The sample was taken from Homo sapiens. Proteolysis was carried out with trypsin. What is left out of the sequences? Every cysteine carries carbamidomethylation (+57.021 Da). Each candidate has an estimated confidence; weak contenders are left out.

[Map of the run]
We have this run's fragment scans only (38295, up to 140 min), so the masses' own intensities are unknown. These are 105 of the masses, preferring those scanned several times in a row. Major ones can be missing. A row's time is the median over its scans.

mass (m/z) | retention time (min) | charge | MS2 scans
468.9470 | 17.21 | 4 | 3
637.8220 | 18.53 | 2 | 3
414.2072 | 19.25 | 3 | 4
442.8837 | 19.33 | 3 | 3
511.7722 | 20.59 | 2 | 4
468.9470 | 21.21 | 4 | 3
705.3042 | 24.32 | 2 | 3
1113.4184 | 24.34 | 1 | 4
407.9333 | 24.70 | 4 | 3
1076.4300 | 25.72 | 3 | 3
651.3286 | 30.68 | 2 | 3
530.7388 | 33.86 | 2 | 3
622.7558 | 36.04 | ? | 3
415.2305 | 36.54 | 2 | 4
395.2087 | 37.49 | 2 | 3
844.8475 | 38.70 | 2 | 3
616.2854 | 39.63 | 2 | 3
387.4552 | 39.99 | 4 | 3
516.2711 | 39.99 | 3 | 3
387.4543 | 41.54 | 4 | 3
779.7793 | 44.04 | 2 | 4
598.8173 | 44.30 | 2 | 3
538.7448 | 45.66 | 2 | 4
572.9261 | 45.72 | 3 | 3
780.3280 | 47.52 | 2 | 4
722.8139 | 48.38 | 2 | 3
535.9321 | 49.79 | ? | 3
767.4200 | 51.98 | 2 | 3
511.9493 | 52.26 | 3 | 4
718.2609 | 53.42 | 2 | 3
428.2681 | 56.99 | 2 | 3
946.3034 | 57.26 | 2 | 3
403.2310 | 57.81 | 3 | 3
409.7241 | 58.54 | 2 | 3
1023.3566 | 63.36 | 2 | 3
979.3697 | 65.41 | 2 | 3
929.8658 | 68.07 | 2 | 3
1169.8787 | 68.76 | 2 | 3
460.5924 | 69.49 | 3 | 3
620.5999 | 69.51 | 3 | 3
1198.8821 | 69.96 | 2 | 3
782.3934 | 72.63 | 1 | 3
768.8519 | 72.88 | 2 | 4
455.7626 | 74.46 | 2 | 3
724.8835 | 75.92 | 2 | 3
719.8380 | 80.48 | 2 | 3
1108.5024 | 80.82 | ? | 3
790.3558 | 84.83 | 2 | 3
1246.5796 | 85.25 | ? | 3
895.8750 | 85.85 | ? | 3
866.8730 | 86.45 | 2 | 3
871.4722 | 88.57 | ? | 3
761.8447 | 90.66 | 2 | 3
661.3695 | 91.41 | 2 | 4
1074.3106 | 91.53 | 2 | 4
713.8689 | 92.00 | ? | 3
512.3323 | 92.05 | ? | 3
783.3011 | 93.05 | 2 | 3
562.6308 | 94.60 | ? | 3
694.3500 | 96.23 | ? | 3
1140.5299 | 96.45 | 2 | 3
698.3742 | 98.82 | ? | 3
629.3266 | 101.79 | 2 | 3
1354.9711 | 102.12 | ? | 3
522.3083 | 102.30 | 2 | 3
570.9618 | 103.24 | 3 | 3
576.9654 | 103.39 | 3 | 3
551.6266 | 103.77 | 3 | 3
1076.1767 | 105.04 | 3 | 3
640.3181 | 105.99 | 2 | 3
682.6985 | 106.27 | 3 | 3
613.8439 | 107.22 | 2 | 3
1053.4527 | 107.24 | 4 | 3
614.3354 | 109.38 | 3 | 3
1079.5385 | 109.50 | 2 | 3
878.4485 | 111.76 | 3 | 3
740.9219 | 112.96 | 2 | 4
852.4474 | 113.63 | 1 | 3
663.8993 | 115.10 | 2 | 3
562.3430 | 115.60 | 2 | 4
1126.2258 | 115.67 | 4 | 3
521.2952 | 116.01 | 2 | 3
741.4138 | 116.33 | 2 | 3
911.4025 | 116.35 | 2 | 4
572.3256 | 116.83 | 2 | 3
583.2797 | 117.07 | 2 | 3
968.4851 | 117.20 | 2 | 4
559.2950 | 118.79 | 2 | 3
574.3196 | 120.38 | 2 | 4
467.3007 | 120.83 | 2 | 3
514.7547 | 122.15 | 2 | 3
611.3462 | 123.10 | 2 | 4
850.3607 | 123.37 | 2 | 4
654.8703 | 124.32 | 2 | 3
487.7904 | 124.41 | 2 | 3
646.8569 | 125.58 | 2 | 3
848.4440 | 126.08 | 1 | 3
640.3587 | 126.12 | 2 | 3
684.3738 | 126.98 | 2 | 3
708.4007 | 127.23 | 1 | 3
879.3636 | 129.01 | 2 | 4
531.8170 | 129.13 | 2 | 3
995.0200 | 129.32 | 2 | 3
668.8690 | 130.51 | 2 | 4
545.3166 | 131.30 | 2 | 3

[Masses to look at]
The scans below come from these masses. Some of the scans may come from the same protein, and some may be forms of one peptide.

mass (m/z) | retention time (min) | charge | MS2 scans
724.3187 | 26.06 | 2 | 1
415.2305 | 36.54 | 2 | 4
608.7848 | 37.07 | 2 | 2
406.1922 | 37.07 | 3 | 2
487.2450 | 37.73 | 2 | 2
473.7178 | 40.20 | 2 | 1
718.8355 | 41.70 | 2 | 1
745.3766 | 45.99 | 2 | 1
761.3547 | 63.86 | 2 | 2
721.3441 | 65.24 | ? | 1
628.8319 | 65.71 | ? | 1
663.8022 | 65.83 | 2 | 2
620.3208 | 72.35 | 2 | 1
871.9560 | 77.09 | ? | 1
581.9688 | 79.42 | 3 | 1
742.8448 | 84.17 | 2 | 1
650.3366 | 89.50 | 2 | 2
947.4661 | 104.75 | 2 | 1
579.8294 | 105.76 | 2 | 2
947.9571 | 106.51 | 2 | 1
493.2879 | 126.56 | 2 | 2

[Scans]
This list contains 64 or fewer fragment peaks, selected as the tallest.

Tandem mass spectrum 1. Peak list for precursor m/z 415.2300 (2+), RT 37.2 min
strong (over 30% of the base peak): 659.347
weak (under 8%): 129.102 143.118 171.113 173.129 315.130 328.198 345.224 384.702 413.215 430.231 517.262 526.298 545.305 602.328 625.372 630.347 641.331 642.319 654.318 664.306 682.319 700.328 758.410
What it could be:
#1 AVGGEALGR | 99%
From: Hemoglobin subunit delta (HBD, P02042) (or a close relative)
Labelled peaks: 659.347 = y7 | 602.328 = y6 | 143.118 = a2 | 641.331 = y7-H2O | 315.130 = int. GGEA | 642.319 = y7-NH3 | 171.113 = b2 | 545.305 = y5 | 758.410 = y8 | 345.224 = y3 | 328.198 = y3-NH3

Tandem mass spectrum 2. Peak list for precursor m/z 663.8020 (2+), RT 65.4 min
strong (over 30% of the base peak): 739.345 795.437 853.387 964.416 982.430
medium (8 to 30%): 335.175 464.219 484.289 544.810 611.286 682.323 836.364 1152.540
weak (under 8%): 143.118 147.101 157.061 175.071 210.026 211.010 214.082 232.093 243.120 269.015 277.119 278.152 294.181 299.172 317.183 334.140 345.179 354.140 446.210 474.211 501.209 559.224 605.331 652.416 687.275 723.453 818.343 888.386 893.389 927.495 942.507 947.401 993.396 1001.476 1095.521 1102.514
What it could be:
#1 SSGIENGAFQ[Deamidated]GMK | 99%
From: Decorin (DCN, P07585)
Labelled peaks: 982.430 = y9 | 853.387 = y8 | 964.416 = y9-H2O | 739.345 = y7 | 1152.540 = y11 | 611.286 = y5 | 682.323 = y6 | 836.364 = y8-NH3 | 464.219 = y4 | 335.175 = y3 | 214.082 = b3-H2O | 317.183 = a4 | 1095.521 = y10 | 232.093 = b3 | 446.210 = y4-H2O | 334.140 = int. FQ[Deamidated]G | 278.152 = y2 | 345.179 = b4 | 157.061 = b2-H2O | 175.071 = b2 | 277.119 = int. FQ[Deamidated]

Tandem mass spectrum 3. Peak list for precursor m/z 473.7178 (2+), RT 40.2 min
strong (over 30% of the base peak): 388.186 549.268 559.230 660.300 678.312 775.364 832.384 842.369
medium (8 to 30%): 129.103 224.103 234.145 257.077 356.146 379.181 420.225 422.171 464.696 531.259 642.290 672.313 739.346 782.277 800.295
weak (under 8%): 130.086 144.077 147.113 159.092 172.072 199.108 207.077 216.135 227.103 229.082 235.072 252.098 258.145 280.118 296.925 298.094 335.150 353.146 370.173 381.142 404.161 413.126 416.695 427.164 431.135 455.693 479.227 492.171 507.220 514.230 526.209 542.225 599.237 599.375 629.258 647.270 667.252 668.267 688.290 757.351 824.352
What it could be:
#1 NGPEQ[Deamidated]WSK | 99%
From: Carbonic anhydrase 1 (CA1, P00915)
Labelled peaks: 678.312 = y5 | 660.300 = y5-H2O | 775.364 = y6 | 388.186 = y6++ | 832.384 = y7 | 549.268 = y4 | 420.225 = y3 | 531.259 = y4-H2O | 379.181 = y6-H2O++ | 234.145 = y2 | 356.146 = int. PEQ[Deamidated] | 129.103 = y1-H2O | 542.225 = int. PEQ[Deamidated]W | 757.351 = y6-H2O | 147.113 = y1 | 629.258 = int. PEQ[Deamidated]WS | 227.103 = int. PE | 130.086 = y1-NH3 | 172.072 = b2 | 252.098 = b3-NH3 | 416.695 = y7++ | 144.077 = a2 | 216.135 = y2-H2O | 199.108 = int. PE-CO | 159.092 = imm(W) | 381.142 = b4-NH3

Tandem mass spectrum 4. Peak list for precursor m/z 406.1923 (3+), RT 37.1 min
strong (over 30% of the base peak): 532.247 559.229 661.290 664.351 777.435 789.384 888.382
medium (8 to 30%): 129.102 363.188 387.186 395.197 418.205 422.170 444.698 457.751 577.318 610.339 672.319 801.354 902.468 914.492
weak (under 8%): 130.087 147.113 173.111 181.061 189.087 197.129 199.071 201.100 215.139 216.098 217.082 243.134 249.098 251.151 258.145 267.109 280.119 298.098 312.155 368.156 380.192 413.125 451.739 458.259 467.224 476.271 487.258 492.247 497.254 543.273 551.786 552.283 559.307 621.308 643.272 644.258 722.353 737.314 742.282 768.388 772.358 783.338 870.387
What it could be:
#1 SQLSELHCDK | 99%
From: Hemoglobin subunit delta (HBD, P02042) (or a close relative)
Labelled peaks: 888.382 = y7 | 559.229 = y4 | 672.319 = y5 | 422.170 = y3 | 801.354 = y6 | 444.698 = y7++ | 129.102 = y1-H2O | 147.113 = y1 | 216.098 = b2 | 783.338 = y6-H2O | 380.192 = int. ELH | 280.119 = y4++ | 312.155 = b3-NH3 | 130.087 = y1-NH3 | 413.125 = int. HCD | 199.071 = b2-NH3 | 467.224 = int. SELH

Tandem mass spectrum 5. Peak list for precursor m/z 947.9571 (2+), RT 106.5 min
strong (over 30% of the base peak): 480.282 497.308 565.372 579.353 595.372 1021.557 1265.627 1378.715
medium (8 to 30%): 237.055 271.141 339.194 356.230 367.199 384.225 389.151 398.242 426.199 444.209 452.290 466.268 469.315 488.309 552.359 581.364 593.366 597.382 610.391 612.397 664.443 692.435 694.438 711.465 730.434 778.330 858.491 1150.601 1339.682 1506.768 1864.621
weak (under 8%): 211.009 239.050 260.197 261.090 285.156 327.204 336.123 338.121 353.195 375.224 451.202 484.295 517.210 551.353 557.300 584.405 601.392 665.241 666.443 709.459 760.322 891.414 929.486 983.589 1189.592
What it could be:
#1 MQ[Deamidated]QQLDEYQELLDIK | 95%
From: Prelamin-A/C (LMNA, P02545)
Labelled peaks: 1265.627 = y10 | 1378.715 = y11 | 1021.557 = y8 | 1150.601 = y9 | 858.491 = y7 | 730.434 = y6 | 1506.768 = y12 | 488.309 = y4 | 389.151 = b3 | 601.392 = y5 | 375.224 = y3 | 517.210 = b4 | 260.197 = y2 | 261.090 = b2

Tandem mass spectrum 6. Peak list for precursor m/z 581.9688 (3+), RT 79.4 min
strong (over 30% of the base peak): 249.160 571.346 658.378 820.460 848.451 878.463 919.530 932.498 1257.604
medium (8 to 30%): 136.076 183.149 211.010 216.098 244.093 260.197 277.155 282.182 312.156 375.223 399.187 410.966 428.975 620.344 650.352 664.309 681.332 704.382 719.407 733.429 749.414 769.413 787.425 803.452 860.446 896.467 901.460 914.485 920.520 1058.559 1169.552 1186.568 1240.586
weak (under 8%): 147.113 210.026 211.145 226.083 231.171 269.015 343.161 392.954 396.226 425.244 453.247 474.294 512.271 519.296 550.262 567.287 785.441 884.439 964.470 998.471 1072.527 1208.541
What it could be:
#1 LYPIANGNNQ[Deamidated]SPVDIK | 98%
From: Carbonic anhydrase 1 (CA1, P00915)
Labelled peaks: 658.378 = y6 | 571.346 = y5 | 1257.604 = y12 | 249.160 = a2 | 1240.586 = y12-NH3 | 312.156 = int. PVD | 787.425 = y7 | 901.460 = y8 | 260.197 = y2 | 136.076 = imm(Y) | 399.187 = int. SPVD | 375.223 = y3 | 1186.568 = y11 | 769.413 = y7-H2O | 277.155 = b2 | 1169.552 = y11-NH3 | 282.182 = int. PIA | 396.226 = int. PIAN | 1072.527 = y10 | 884.439 = y8-NH3 | 567.287 = int. PIANGN | 474.294 = y4 | 147.113 = y1 | 453.247 = int. PIANG | 998.471 = y9-NH3

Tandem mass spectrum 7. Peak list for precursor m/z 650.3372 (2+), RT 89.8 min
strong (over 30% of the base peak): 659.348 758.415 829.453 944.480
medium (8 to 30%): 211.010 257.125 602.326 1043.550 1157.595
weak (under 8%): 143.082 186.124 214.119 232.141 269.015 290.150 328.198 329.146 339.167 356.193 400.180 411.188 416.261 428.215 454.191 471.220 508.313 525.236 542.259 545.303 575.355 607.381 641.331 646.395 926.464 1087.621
Relative to scan 1, the neutral mass is about 470.21 Da heavier. Recurring here: scan 1's y5, y6, y7 and y8. Moved by the same mass: scan 1's b2 to 641.331 (b6 here).
What it could be:
#1 [Carbamyl]-VNVDAVGGEALGR | 85%
From: Hemoglobin subunit delta (HBD, P02042) (or a close relative)
Labelled peaks: 944.480 = y10 | 659.348 = y7 | 829.453 = y9 | 758.415 = y8 | 1043.550 = y11 | 1157.595 = y12 | 602.326 = y6 | 257.125 = b2 | 471.220 = b4 | 926.464 = y10-H2O | 356.193 = b3 | 542.259 = b5 | 416.261 = y4 | 329.146 = int. NVD | 214.119 = int. NV | 328.198 = a3 | 641.331 = b6 | 186.124 = int. NV-CO | 143.082 = b1 | 400.180 = int. NVDA | 339.167 = b3-NH3 | 232.141 = y2 | 454.191 = b4-NH3 | 545.303 = y5 | 525.236 = b5-NH3

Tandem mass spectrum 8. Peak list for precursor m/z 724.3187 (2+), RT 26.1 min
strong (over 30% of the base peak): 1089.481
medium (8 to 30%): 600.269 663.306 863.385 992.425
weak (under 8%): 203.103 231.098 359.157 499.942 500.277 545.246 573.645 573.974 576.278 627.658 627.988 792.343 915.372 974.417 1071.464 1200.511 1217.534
What it could be:
#1 TEQPEAESSQADR | 99%
From: Ankyrin-1 (ANK1, P16157)
Labelled peaks: 1089.481 = y10 | 863.385 = y8 | 600.269 = y11-H2O++ | 663.306 = y6 | 992.425 = y9 | 792.343 = y7 | 1200.511 = y11-NH3 | 545.246 = y10++ | 1217.534 = y11 | 1071.464 = y10-H2O | 576.278 = y5 | 974.417 = y9-H2O | 231.098 = b2 | 203.103 = a2 | 359.157 = b3

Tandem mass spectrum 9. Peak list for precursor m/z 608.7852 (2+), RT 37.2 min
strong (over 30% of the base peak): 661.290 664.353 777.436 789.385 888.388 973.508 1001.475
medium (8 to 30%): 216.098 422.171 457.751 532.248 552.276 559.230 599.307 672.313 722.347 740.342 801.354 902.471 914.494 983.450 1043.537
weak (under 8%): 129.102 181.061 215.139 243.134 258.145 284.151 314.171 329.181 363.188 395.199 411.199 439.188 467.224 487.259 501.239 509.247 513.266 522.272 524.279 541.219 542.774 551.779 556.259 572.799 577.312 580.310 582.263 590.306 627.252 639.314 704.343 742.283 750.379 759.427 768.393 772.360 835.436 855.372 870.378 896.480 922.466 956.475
The same neutral mass as scan 4, in a different charge state and at about the same time. Shared peaks include scan 4's b2, y3, y4, y5, y6 and y7.
What it could be:
#1 SQLSELHCDK | 99%
From: Hemoglobin subunit delta (HBD, P02042) (or a close relative)
Labelled peaks: 1001.475 = y8 | 888.388 = y7 | 559.230 = y4 | 672.313 = y5 | 801.354 = y6 | 216.098 = b2 | 422.171 = y3 | 556.259 = y9-H2O++ | 870.378 = y7-H2O | 501.239 = y8++ | 467.224 = int. SELH | 129.102 = y1-H2O | 329.181 = b3 | 541.219 = y4-H2O

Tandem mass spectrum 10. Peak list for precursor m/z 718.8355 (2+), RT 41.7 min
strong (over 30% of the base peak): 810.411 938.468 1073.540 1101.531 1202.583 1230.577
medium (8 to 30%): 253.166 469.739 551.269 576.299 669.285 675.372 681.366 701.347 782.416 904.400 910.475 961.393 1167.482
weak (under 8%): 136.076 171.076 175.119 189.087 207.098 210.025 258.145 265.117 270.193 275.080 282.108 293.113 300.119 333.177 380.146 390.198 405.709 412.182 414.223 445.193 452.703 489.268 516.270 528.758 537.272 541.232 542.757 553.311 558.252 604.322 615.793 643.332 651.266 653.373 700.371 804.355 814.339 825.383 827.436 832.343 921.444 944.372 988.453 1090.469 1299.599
What it could be:
#1 IRPGEQEQYEST | 99%
From: Protein 4.1 (EPB41, P11171)
Labelled peaks: 1230.577 = b10 | 938.468 = b8 | 1073.540 = a9 | 1202.583 = a10 | 1101.531 = b9 | 810.411 = b7 | 910.475 = a8 | 669.285 = int. PGEQEQ | 253.166 = b2-NH3 | 1167.482 = y10 | 681.366 = b6 | 469.739 = b8++ | 782.416 = a7 | 551.269 = b9++ | 270.193 = b2 | 553.311 = b5 | 1299.599 = b11-H2O | 207.098 = y2 | 136.076 = imm(Y) | 189.087 = y2-H2O | 412.182 = int. PGEQ | 615.793 = b10++ | 293.113 = int. YE | 921.444 = b8-NH3 | 405.709 = b7++ | 380.146 = int. YES | 265.117 = int. YE-CO | 653.373 = a6 | 542.757 = b9-NH3++

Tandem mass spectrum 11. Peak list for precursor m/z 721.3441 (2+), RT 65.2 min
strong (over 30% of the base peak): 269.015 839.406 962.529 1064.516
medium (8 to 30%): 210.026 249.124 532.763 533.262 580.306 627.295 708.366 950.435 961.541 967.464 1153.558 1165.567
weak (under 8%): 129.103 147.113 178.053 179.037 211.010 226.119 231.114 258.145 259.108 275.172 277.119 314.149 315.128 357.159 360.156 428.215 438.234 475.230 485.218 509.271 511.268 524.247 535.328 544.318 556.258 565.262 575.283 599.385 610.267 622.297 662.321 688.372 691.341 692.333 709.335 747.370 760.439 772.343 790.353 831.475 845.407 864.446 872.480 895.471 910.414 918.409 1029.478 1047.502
What it could be:
#1 EFTPQMQAAYQK | 99%
From: Hemoglobin subunit delta (HBD, P02042) (or a close relative)
Labelled peaks: 1064.516 = y9 | 839.406 = y7 | 967.464 = y8 | 1165.567 = y10 | 950.435 = y8-NH3 | 708.366 = y6 | 249.124 = a2 | 580.306 = y5 | 627.295 = int. PQMQAA | 532.763 = y9++ | 691.341 = y6-NH3 | 524.247 = y9-NH3++ | 226.119 = int. PQ | 509.271 = y4 | 277.119 = b2 | 485.218 = int. PQMQ | 360.156 = b3-H2O | 438.234 = y3 | 556.258 = int. PQMQA | 259.108 = b2-H2O | 258.145 = y2-NH3 | 129.103 = y1-H2O | 357.159 = int. PQM | 275.172 = y2 | 147.113 = y1

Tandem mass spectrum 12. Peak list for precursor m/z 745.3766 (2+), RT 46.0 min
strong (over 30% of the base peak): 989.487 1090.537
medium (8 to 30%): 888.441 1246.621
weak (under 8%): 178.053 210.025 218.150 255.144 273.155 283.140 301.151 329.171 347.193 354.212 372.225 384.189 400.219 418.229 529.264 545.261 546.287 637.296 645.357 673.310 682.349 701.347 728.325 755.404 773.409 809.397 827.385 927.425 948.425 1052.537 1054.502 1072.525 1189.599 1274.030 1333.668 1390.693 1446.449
What it could be:
#1 VGSGVTTDQVQAEAK | 99%
From: Immunoglobulin heavy constant mu (IGHM, P01871) (or a close relative)
Labelled peaks: 1090.537 = y10 | 989.487 = y9 | 888.441 = y8 | 1246.621 = y12 | 773.409 = y7 | 1390.693 = y14 | 546.287 = y5 | 645.357 = y6 | 301.151 = b4 | 1189.599 = y11 | 372.225 = a5 | 418.229 = y4 | 1333.668 = y13 | 1072.525 = b11 | 273.155 = a4 | 529.264 = y5-NH3 | 400.219 = b5 | 283.140 = b4-H2O | 755.404 = y7-H2O | 218.150 = y2 | 347.193 = y3 | 827.385 = b9-H2O

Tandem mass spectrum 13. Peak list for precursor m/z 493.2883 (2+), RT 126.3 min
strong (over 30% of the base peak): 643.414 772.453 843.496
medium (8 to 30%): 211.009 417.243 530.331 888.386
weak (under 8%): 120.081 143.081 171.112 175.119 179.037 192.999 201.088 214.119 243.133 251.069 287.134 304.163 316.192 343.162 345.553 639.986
What it could be:
#1 [Carbamyl]-VAELLLER | 80%
From: Ankyrin-1 (ANK1, P16157) (or a close relative), if the peptide is right
Labelled peaks: 843.496 = y7 | 772.453 = y6 | 643.414 = y5 | 530.331 = y4 | 417.243 = y3 | 214.119 = b2 | 143.081 = b1 | 304.163 = y2 | 343.162 = b3 | 175.119 = y1 | 243.133 = int. EL | 201.088 = int. AE | 287.134 = y2-NH3

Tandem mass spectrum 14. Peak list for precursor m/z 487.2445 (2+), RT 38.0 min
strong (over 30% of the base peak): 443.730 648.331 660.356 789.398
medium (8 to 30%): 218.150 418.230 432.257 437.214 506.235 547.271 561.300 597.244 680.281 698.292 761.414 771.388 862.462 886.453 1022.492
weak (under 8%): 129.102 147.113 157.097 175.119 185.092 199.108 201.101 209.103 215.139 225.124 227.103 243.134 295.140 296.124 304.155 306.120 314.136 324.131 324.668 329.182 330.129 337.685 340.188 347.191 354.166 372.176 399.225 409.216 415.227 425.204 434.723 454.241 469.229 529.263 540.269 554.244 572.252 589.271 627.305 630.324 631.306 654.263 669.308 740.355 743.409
What it could be:
#1 SPELQ[Deamidated]AEAK | 99%
From: Apolipoprotein A-II (APOA2, P02652)
Labelled peaks: 789.398 = y7 | 660.356 = y6 | 443.730 = y8++ | 547.271 = y5 | 771.388 = y7-H2O | 418.230 = y4 | 886.453 = y8 | 218.150 = y2 | 314.136 = b3 | 157.097 = a2 | 529.263 = y5-H2O | 185.092 = b2 | 227.103 = int. PE | 669.308 = int. PELQ[Deamidated]AE | 469.229 = int. PELQ[Deamidated] | 347.191 = y3 | 199.108 = int. PE-CO | 329.182 = y3-H2O | 434.723 = y8-H2O++ | 296.124 = b3-H2O | 340.188 = int. PEL | 540.269 = int. PELQ[Deamidated]A | 129.102 = y1-H2O | 354.166 = int. ELQ[Deamidated]-H2O | 147.113 = y1 | 330.129 = int. Q[Deamidated]AE | 225.124 = int. EL-H2O | 627.305 = b6 | 243.134 = int. EL | 215.139 = int. EL-CO | 372.176 = int. ELQ[Deamidated]

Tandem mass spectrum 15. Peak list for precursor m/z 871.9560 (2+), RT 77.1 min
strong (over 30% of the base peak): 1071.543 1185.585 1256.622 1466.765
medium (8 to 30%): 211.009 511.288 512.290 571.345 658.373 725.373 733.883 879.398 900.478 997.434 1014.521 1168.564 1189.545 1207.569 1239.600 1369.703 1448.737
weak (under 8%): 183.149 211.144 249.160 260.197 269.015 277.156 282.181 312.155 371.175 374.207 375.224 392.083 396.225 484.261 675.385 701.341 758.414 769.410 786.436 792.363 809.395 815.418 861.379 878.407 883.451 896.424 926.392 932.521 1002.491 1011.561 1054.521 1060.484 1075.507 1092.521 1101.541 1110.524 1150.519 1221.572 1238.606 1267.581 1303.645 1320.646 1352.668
Compared with scan 6, this peptide measures about 0.99 Da lighter. Recurring here: scan 6's b2, y2, y3, y5 and y6. Moved by the same mass: that scan's y7 to 786.436, y8 to 900.478, y10 to 1071.543, y11 to 1185.585, y12 to 1256.622.
What it could be:
#1 LYPIANGNNQSPVDIK | 99%
From: Carbonic anhydrase 1 (CA1, P00915)
Labelled peaks: 1256.622 = y12 | 1185.585 = y11 | 1466.765 = y14 | 1071.543 = y10 | 733.883 = y14++ | 571.345 = y5 | 1239.600 = y12-NH3 | 1369.703 = y13 | 658.373 = y6 | 900.478 = y8 | 1168.564 = y11-NH3 | 725.373 = y14-NH3++ | 1448.737 = y14-H2O | 1014.521 = y9 | 183.149 = int. PI-CO | 260.197 = y2 | 1238.606 = y12-H2O | 375.224 = y3 | 249.160 = a2 | 786.436 = y7 | 769.410 = y7-NH3 | 282.181 = int. PIA | 815.418 = y15++ | 211.144 = int. PI | 277.156 = b2 | 1054.521 = y10-NH3 | 312.155 = int. PVD | 396.225 = int. PIAN | 374.207 = b3 | 883.451 = y8-NH3

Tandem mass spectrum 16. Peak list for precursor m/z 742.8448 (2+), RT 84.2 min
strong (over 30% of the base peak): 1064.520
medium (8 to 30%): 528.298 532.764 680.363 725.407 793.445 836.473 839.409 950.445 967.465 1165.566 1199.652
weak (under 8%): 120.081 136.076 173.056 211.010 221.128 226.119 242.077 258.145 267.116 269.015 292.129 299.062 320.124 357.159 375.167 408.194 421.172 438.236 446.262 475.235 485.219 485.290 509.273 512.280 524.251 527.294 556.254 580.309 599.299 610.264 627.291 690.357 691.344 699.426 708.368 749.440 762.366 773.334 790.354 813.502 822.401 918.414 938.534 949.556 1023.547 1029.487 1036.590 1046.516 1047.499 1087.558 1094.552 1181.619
Against scan 11, this peptide measures about 43.00 Da heavier. Shared peaks include scan 11's y4, y5, y6, y7, y8, y9, y9++ and y10. Moved by the same mass: that scan's b2 to 320.124.
What it could be:
#1 [Carbamyl]-EFTPQMQAAYQK | 90%
From: Hemoglobin subunit delta (HBD, P02042) (or a close relative)
Labelled peaks: 1064.520 = y9 | 839.409 = y7 | 532.764 = y9++ | 967.465 = y8 | 1165.566 = y10 | 950.445 = y8-NH3 | 708.368 = y6 | 580.309 = y5 | 627.291 = int. PQMQAA | 320.124 = b2 | 1047.499 = y9-NH3 | 509.273 = y4 | 173.056 = b1 | 485.219 = int. PQMQ | 524.251 = y9-NH3++ | 691.344 = y6-NH3 | 556.254 = int. PQMQA | 438.236 = y3 | 226.119 = int. PQ | 357.159 = int. PQM | 421.172 = b3 | 120.081 = imm(F) | 292.129 = a2 | 258.145 = y2-NH3 | 136.076 = imm(Y)

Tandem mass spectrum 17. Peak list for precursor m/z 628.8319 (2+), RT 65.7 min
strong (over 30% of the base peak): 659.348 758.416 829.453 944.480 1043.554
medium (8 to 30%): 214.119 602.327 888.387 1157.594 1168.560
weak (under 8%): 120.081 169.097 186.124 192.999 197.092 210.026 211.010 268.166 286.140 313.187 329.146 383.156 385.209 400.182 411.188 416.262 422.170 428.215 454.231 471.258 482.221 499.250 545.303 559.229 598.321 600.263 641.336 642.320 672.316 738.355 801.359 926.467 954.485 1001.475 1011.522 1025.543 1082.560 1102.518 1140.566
Against scan 7, this peptide measures about 43.01 Da lighter. Shared peaks include that scan's y5, y6, y7, y8, y9, y10, y11 and y12. Moved by the same mass: scan 7's b2 to 214.119, b3 to 313.187, b4 to 428.215, b5 to 499.250, b6 to 598.321.
What it could be:
#1 VNVDAVGGEALGR | 99%
From: Hemoglobin subunit delta (HBD, P02042) (or a close relative)
Labelled peaks: 944.480 = y10 | 659.348 = y7 | 1043.554 = y11 | 829.453 = y9 | 758.416 = y8 | 214.119 = b2 | 602.327 = y6 | 1157.594 = y12 | 400.182 = int. NVDA | 416.262 = y4 | 926.467 = y10-H2O | 499.250 = b5 | 1082.560 = b12 | 1140.566 = y12-NH3 | 286.140 = int. VDA | 482.221 = b5-NH3 | 642.320 = y7-NH3 | 428.215 = b4 | 329.146 = int. NVD | 411.188 = b4-NH3 | 186.124 = a2 | 598.321 = b6 | 197.092 = b2-NH3 | 545.303 = y5 | 313.187 = b3 | 641.336 = y7-H2O | 471.258 = a5 | 385.209 = int. VDAV

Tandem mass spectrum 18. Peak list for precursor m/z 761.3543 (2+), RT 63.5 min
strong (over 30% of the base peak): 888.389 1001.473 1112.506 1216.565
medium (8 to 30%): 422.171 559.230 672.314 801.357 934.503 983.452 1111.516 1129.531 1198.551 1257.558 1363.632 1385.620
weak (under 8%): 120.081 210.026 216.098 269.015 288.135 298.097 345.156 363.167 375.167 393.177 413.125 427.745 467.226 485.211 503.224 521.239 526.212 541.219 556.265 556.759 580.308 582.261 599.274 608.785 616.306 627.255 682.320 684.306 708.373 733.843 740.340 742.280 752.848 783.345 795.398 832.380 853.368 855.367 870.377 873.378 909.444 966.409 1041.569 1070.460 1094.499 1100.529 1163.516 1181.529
Against scan 9, the neutral mass is about 305.14 Da heavier. The peaks in common include scan 9's y3, y4, y5, y6, y7 and y8. Shifted by that mass: that scan's b2 to 521.239 (b5 here).
What it could be:
#1 GTFSQLSELHCDK | 99%
From: Hemoglobin subunit delta (HBD, P02042) (or a close relative)
Labelled peaks: 888.389 = y7 | 1001.473 = y8 | 1216.565 = y10 | 1112.506 = y9-NH3 | 559.230 = y4 | 1129.531 = y9 | 672.314 = y5 | 801.357 = y6 | 1363.632 = y11 | 422.171 = y3 | 1198.551 = y10-H2O | 1111.516 = y9-H2O | 556.759 = y9-NH3++ | 870.377 = y7-H2O | 288.135 = b3-H2O | 608.785 = y10++ | 120.081 = imm(F) | 783.345 = y6-H2O | 682.320 = y11++ | 1100.529 = b10 | 556.265 = y9-H2O++ | 503.224 = b5-H2O | 467.226 = int. SELH | 393.177 = b4 | 616.306 = b6-H2O | 541.219 = y4-H2O | 375.167 = b4-H2O | 363.167 = int. FSQ | 832.380 = b8-H2O | 413.125 = int. HCD | 521.239 = b5 | 298.097 = int. HC | 216.098 = int. SQ | 752.848 = prec-NH3++ | 345.156 = int. FSQ-H2O | 526.212 = int. LHCD

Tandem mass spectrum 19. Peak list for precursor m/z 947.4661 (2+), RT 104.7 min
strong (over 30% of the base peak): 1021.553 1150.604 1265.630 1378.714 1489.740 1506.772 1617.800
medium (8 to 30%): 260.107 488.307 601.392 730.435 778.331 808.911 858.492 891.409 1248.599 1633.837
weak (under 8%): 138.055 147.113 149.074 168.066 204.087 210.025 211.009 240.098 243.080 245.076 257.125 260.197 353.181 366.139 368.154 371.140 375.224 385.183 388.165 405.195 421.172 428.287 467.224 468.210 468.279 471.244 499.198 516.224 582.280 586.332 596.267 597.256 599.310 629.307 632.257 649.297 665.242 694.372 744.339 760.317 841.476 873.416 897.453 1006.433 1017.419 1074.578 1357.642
Against scan 5, this peptide measures about 0.98 Da lighter. Recurring here: scan 5's y5, y6, y7, y8, y9, y10, y11 and y12. Shifted by that mass: scan 5's b2 to 260.107, b3 to 388.165, b4 to 516.224.
What it could be:
#1 MQQQLDEYQELLDIK | 99%
From: Prelamin-A/C (LMNA, P02545)
Labelled peaks: 1265.630 = y10 | 1378.714 = y11 | 1617.800 = y13-NH3 | 1506.772 = y12 | 1021.553 = y8 | 1489.740 = y12-NH3 | 1150.604 = y9 | 1248.599 = y10-NH3 | 601.392 = y5 | 730.435 = y6 | 808.911 = y13-H2O++ | 260.107 = b2 | 488.307 = y4 | 858.492 = y7 | 388.165 = b3 | 516.224 = b4 | 375.224 = y3 | 257.125 = int. QQ | 260.197 = y2 | 421.172 = int. EYQ | 629.307 = b5 | 243.080 = b2-NH3 | 499.198 = b4-NH3 | 371.140 = b3-NH3 | 744.339 = b6 | 245.076 = int. DE | 147.113 = y1 | 471.244 = int. ELLD | 385.183 = int. QQQ

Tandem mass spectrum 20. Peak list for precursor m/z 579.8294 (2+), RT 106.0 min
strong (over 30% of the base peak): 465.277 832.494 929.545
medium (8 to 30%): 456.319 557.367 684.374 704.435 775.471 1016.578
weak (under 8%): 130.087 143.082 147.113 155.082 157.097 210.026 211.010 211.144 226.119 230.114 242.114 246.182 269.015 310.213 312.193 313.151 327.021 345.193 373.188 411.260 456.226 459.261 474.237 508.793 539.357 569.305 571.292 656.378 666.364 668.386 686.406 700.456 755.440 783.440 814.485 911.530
What it could be:
#1 [Carbamyl]-VSPGAFTPLVK | 80%
From: Decorin (DCN, P07585), if the peptide is right
Labelled peaks: 832.494 = y8 | 465.277 = y9++ | 929.545 = y9 | 456.319 = y4 | 775.471 = y7 | 704.435 = y6 | 1016.578 = y10 | 557.367 = y5 | 474.237 = int. PGAFT | 226.119 = int. PGA | 246.182 = y2 | 143.082 = b1 | 310.213 = int. PLV | 911.530 = y9-H2O | 539.357 = y5-H2O | 373.188 = int. PGAF | 147.113 = y1 | 155.082 = int. PG | 242.114 = int. SPG | 459.261 = int. FTPL | 814.485 = y8-H2O | 211.144 = int. PL | 508.793 = y10++ | 230.114 = b2 | 571.292 = int. PGAFTP | 411.260 = int. TPLV | 313.151 = int. SPGA | 312.193 = int. TPL | 130.087 = y1-NH3

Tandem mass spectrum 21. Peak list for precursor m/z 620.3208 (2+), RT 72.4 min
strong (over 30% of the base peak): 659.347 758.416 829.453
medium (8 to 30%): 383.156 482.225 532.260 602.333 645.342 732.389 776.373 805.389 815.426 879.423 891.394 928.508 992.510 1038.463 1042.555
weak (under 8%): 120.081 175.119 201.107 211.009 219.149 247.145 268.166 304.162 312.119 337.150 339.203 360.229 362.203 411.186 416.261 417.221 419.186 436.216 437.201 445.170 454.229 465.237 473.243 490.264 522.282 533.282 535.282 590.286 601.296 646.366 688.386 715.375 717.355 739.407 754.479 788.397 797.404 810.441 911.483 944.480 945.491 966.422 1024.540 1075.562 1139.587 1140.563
Relative to scan 17, the neutral mass is about 17.02 Da lighter. Shared peaks include scan 17's y4, y7, y8, y9 and y10. Shifted by that mass: scan 17's b4 to 411.186, b5 to 482.225, y12 to 1140.563.
What it could be:
#1 VN[Ammonia-loss]VDAVGGEALGR | 75%
From: Hemoglobin subunit delta (HBD, P02042) (or a close relative), if the peptide is right
Labelled peaks: 659.347 = y7 | 829.453 = y9 | 758.416 = y8 | 383.156 = int. N[Ammonia-loss]VDA | 482.225 = b5 | 1140.563 = y12 | 411.186 = b4 | 268.166 = a3 | 522.282 = y11++ | 454.229 = a5 | 416.261 = y4 | 944.480 = y10 | 312.119 = int. N[Ammonia-loss]VD | 175.119 = y1

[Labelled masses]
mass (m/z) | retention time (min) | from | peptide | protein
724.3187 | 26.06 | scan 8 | TEQPEAESSQADR | ANK1
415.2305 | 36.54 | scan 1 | AVGGEALGR | HBD (or a close relative)
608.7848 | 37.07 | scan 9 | SQLSELHCDK | HBD (or a close relative)
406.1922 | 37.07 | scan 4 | SQLSELHCDK | HBD (or a close relative)
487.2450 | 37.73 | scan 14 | SPELQ[Deamidated]AEAK | APOA2
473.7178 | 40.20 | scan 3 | NGPEQ[Deamidated]WSK | CA1
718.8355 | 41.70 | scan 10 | IRPGEQEQYEST | EPB41
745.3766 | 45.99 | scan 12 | VGSGVTTDQVQAEAK | IGHM (or a close relative)
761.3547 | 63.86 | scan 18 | GTFSQLSELHCDK | HBD (or a close relative)
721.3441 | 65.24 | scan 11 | EFTPQMQAAYQK | HBD (or a close relative)
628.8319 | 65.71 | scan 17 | VNVDAVGGEALGR | HBD (or a close relative)
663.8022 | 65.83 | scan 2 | SSGIENGAFQ[Deamidated]GMK | DCN
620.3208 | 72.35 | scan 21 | VN[Ammonia-loss]VDAVGGEALGR (uncertain) | HBD (or a close relative), if the peptide is right
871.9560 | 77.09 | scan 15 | LYPIANGNNQSPVDIK | CA1
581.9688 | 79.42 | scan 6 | LYPIANGNNQ[Deamidated]SPVDIK | CA1
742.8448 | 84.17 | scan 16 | [Carbamyl]-EFTPQMQAAYQK | HBD (or a close relative)
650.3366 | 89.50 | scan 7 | [Carbamyl]-VNVDAVGGEALGR | HBD (or a close relative)
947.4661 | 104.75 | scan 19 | MQQQLDEYQELLDIK | LMNA
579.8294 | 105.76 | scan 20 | [Carbamyl]-VSPGAFTPLVK (uncertain) | DCN, if the peptide is right
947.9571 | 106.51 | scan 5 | MQ[Deamidated]QQLDEYQELLDIK | LMNA
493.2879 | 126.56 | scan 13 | [Carbamyl]-VAELLLER (uncertain) | ANK1 (or a close relative), if the peptide is right

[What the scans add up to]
- Scans 1, 4, 7, 9, 11, 16, 17 and 18: 5 peptides of Hemoglobin subunit delta (HBD, P02042). These scans cover residues 19-31, 84-96 and 122-133 of its 147 residues. Scan 21 may belong here too.
- Scans 3, 6 and 15: 2 peptides of Carbonic anhydrase 1 (CA1, P00915). These scans cover residues 12-35 of its 261 residues.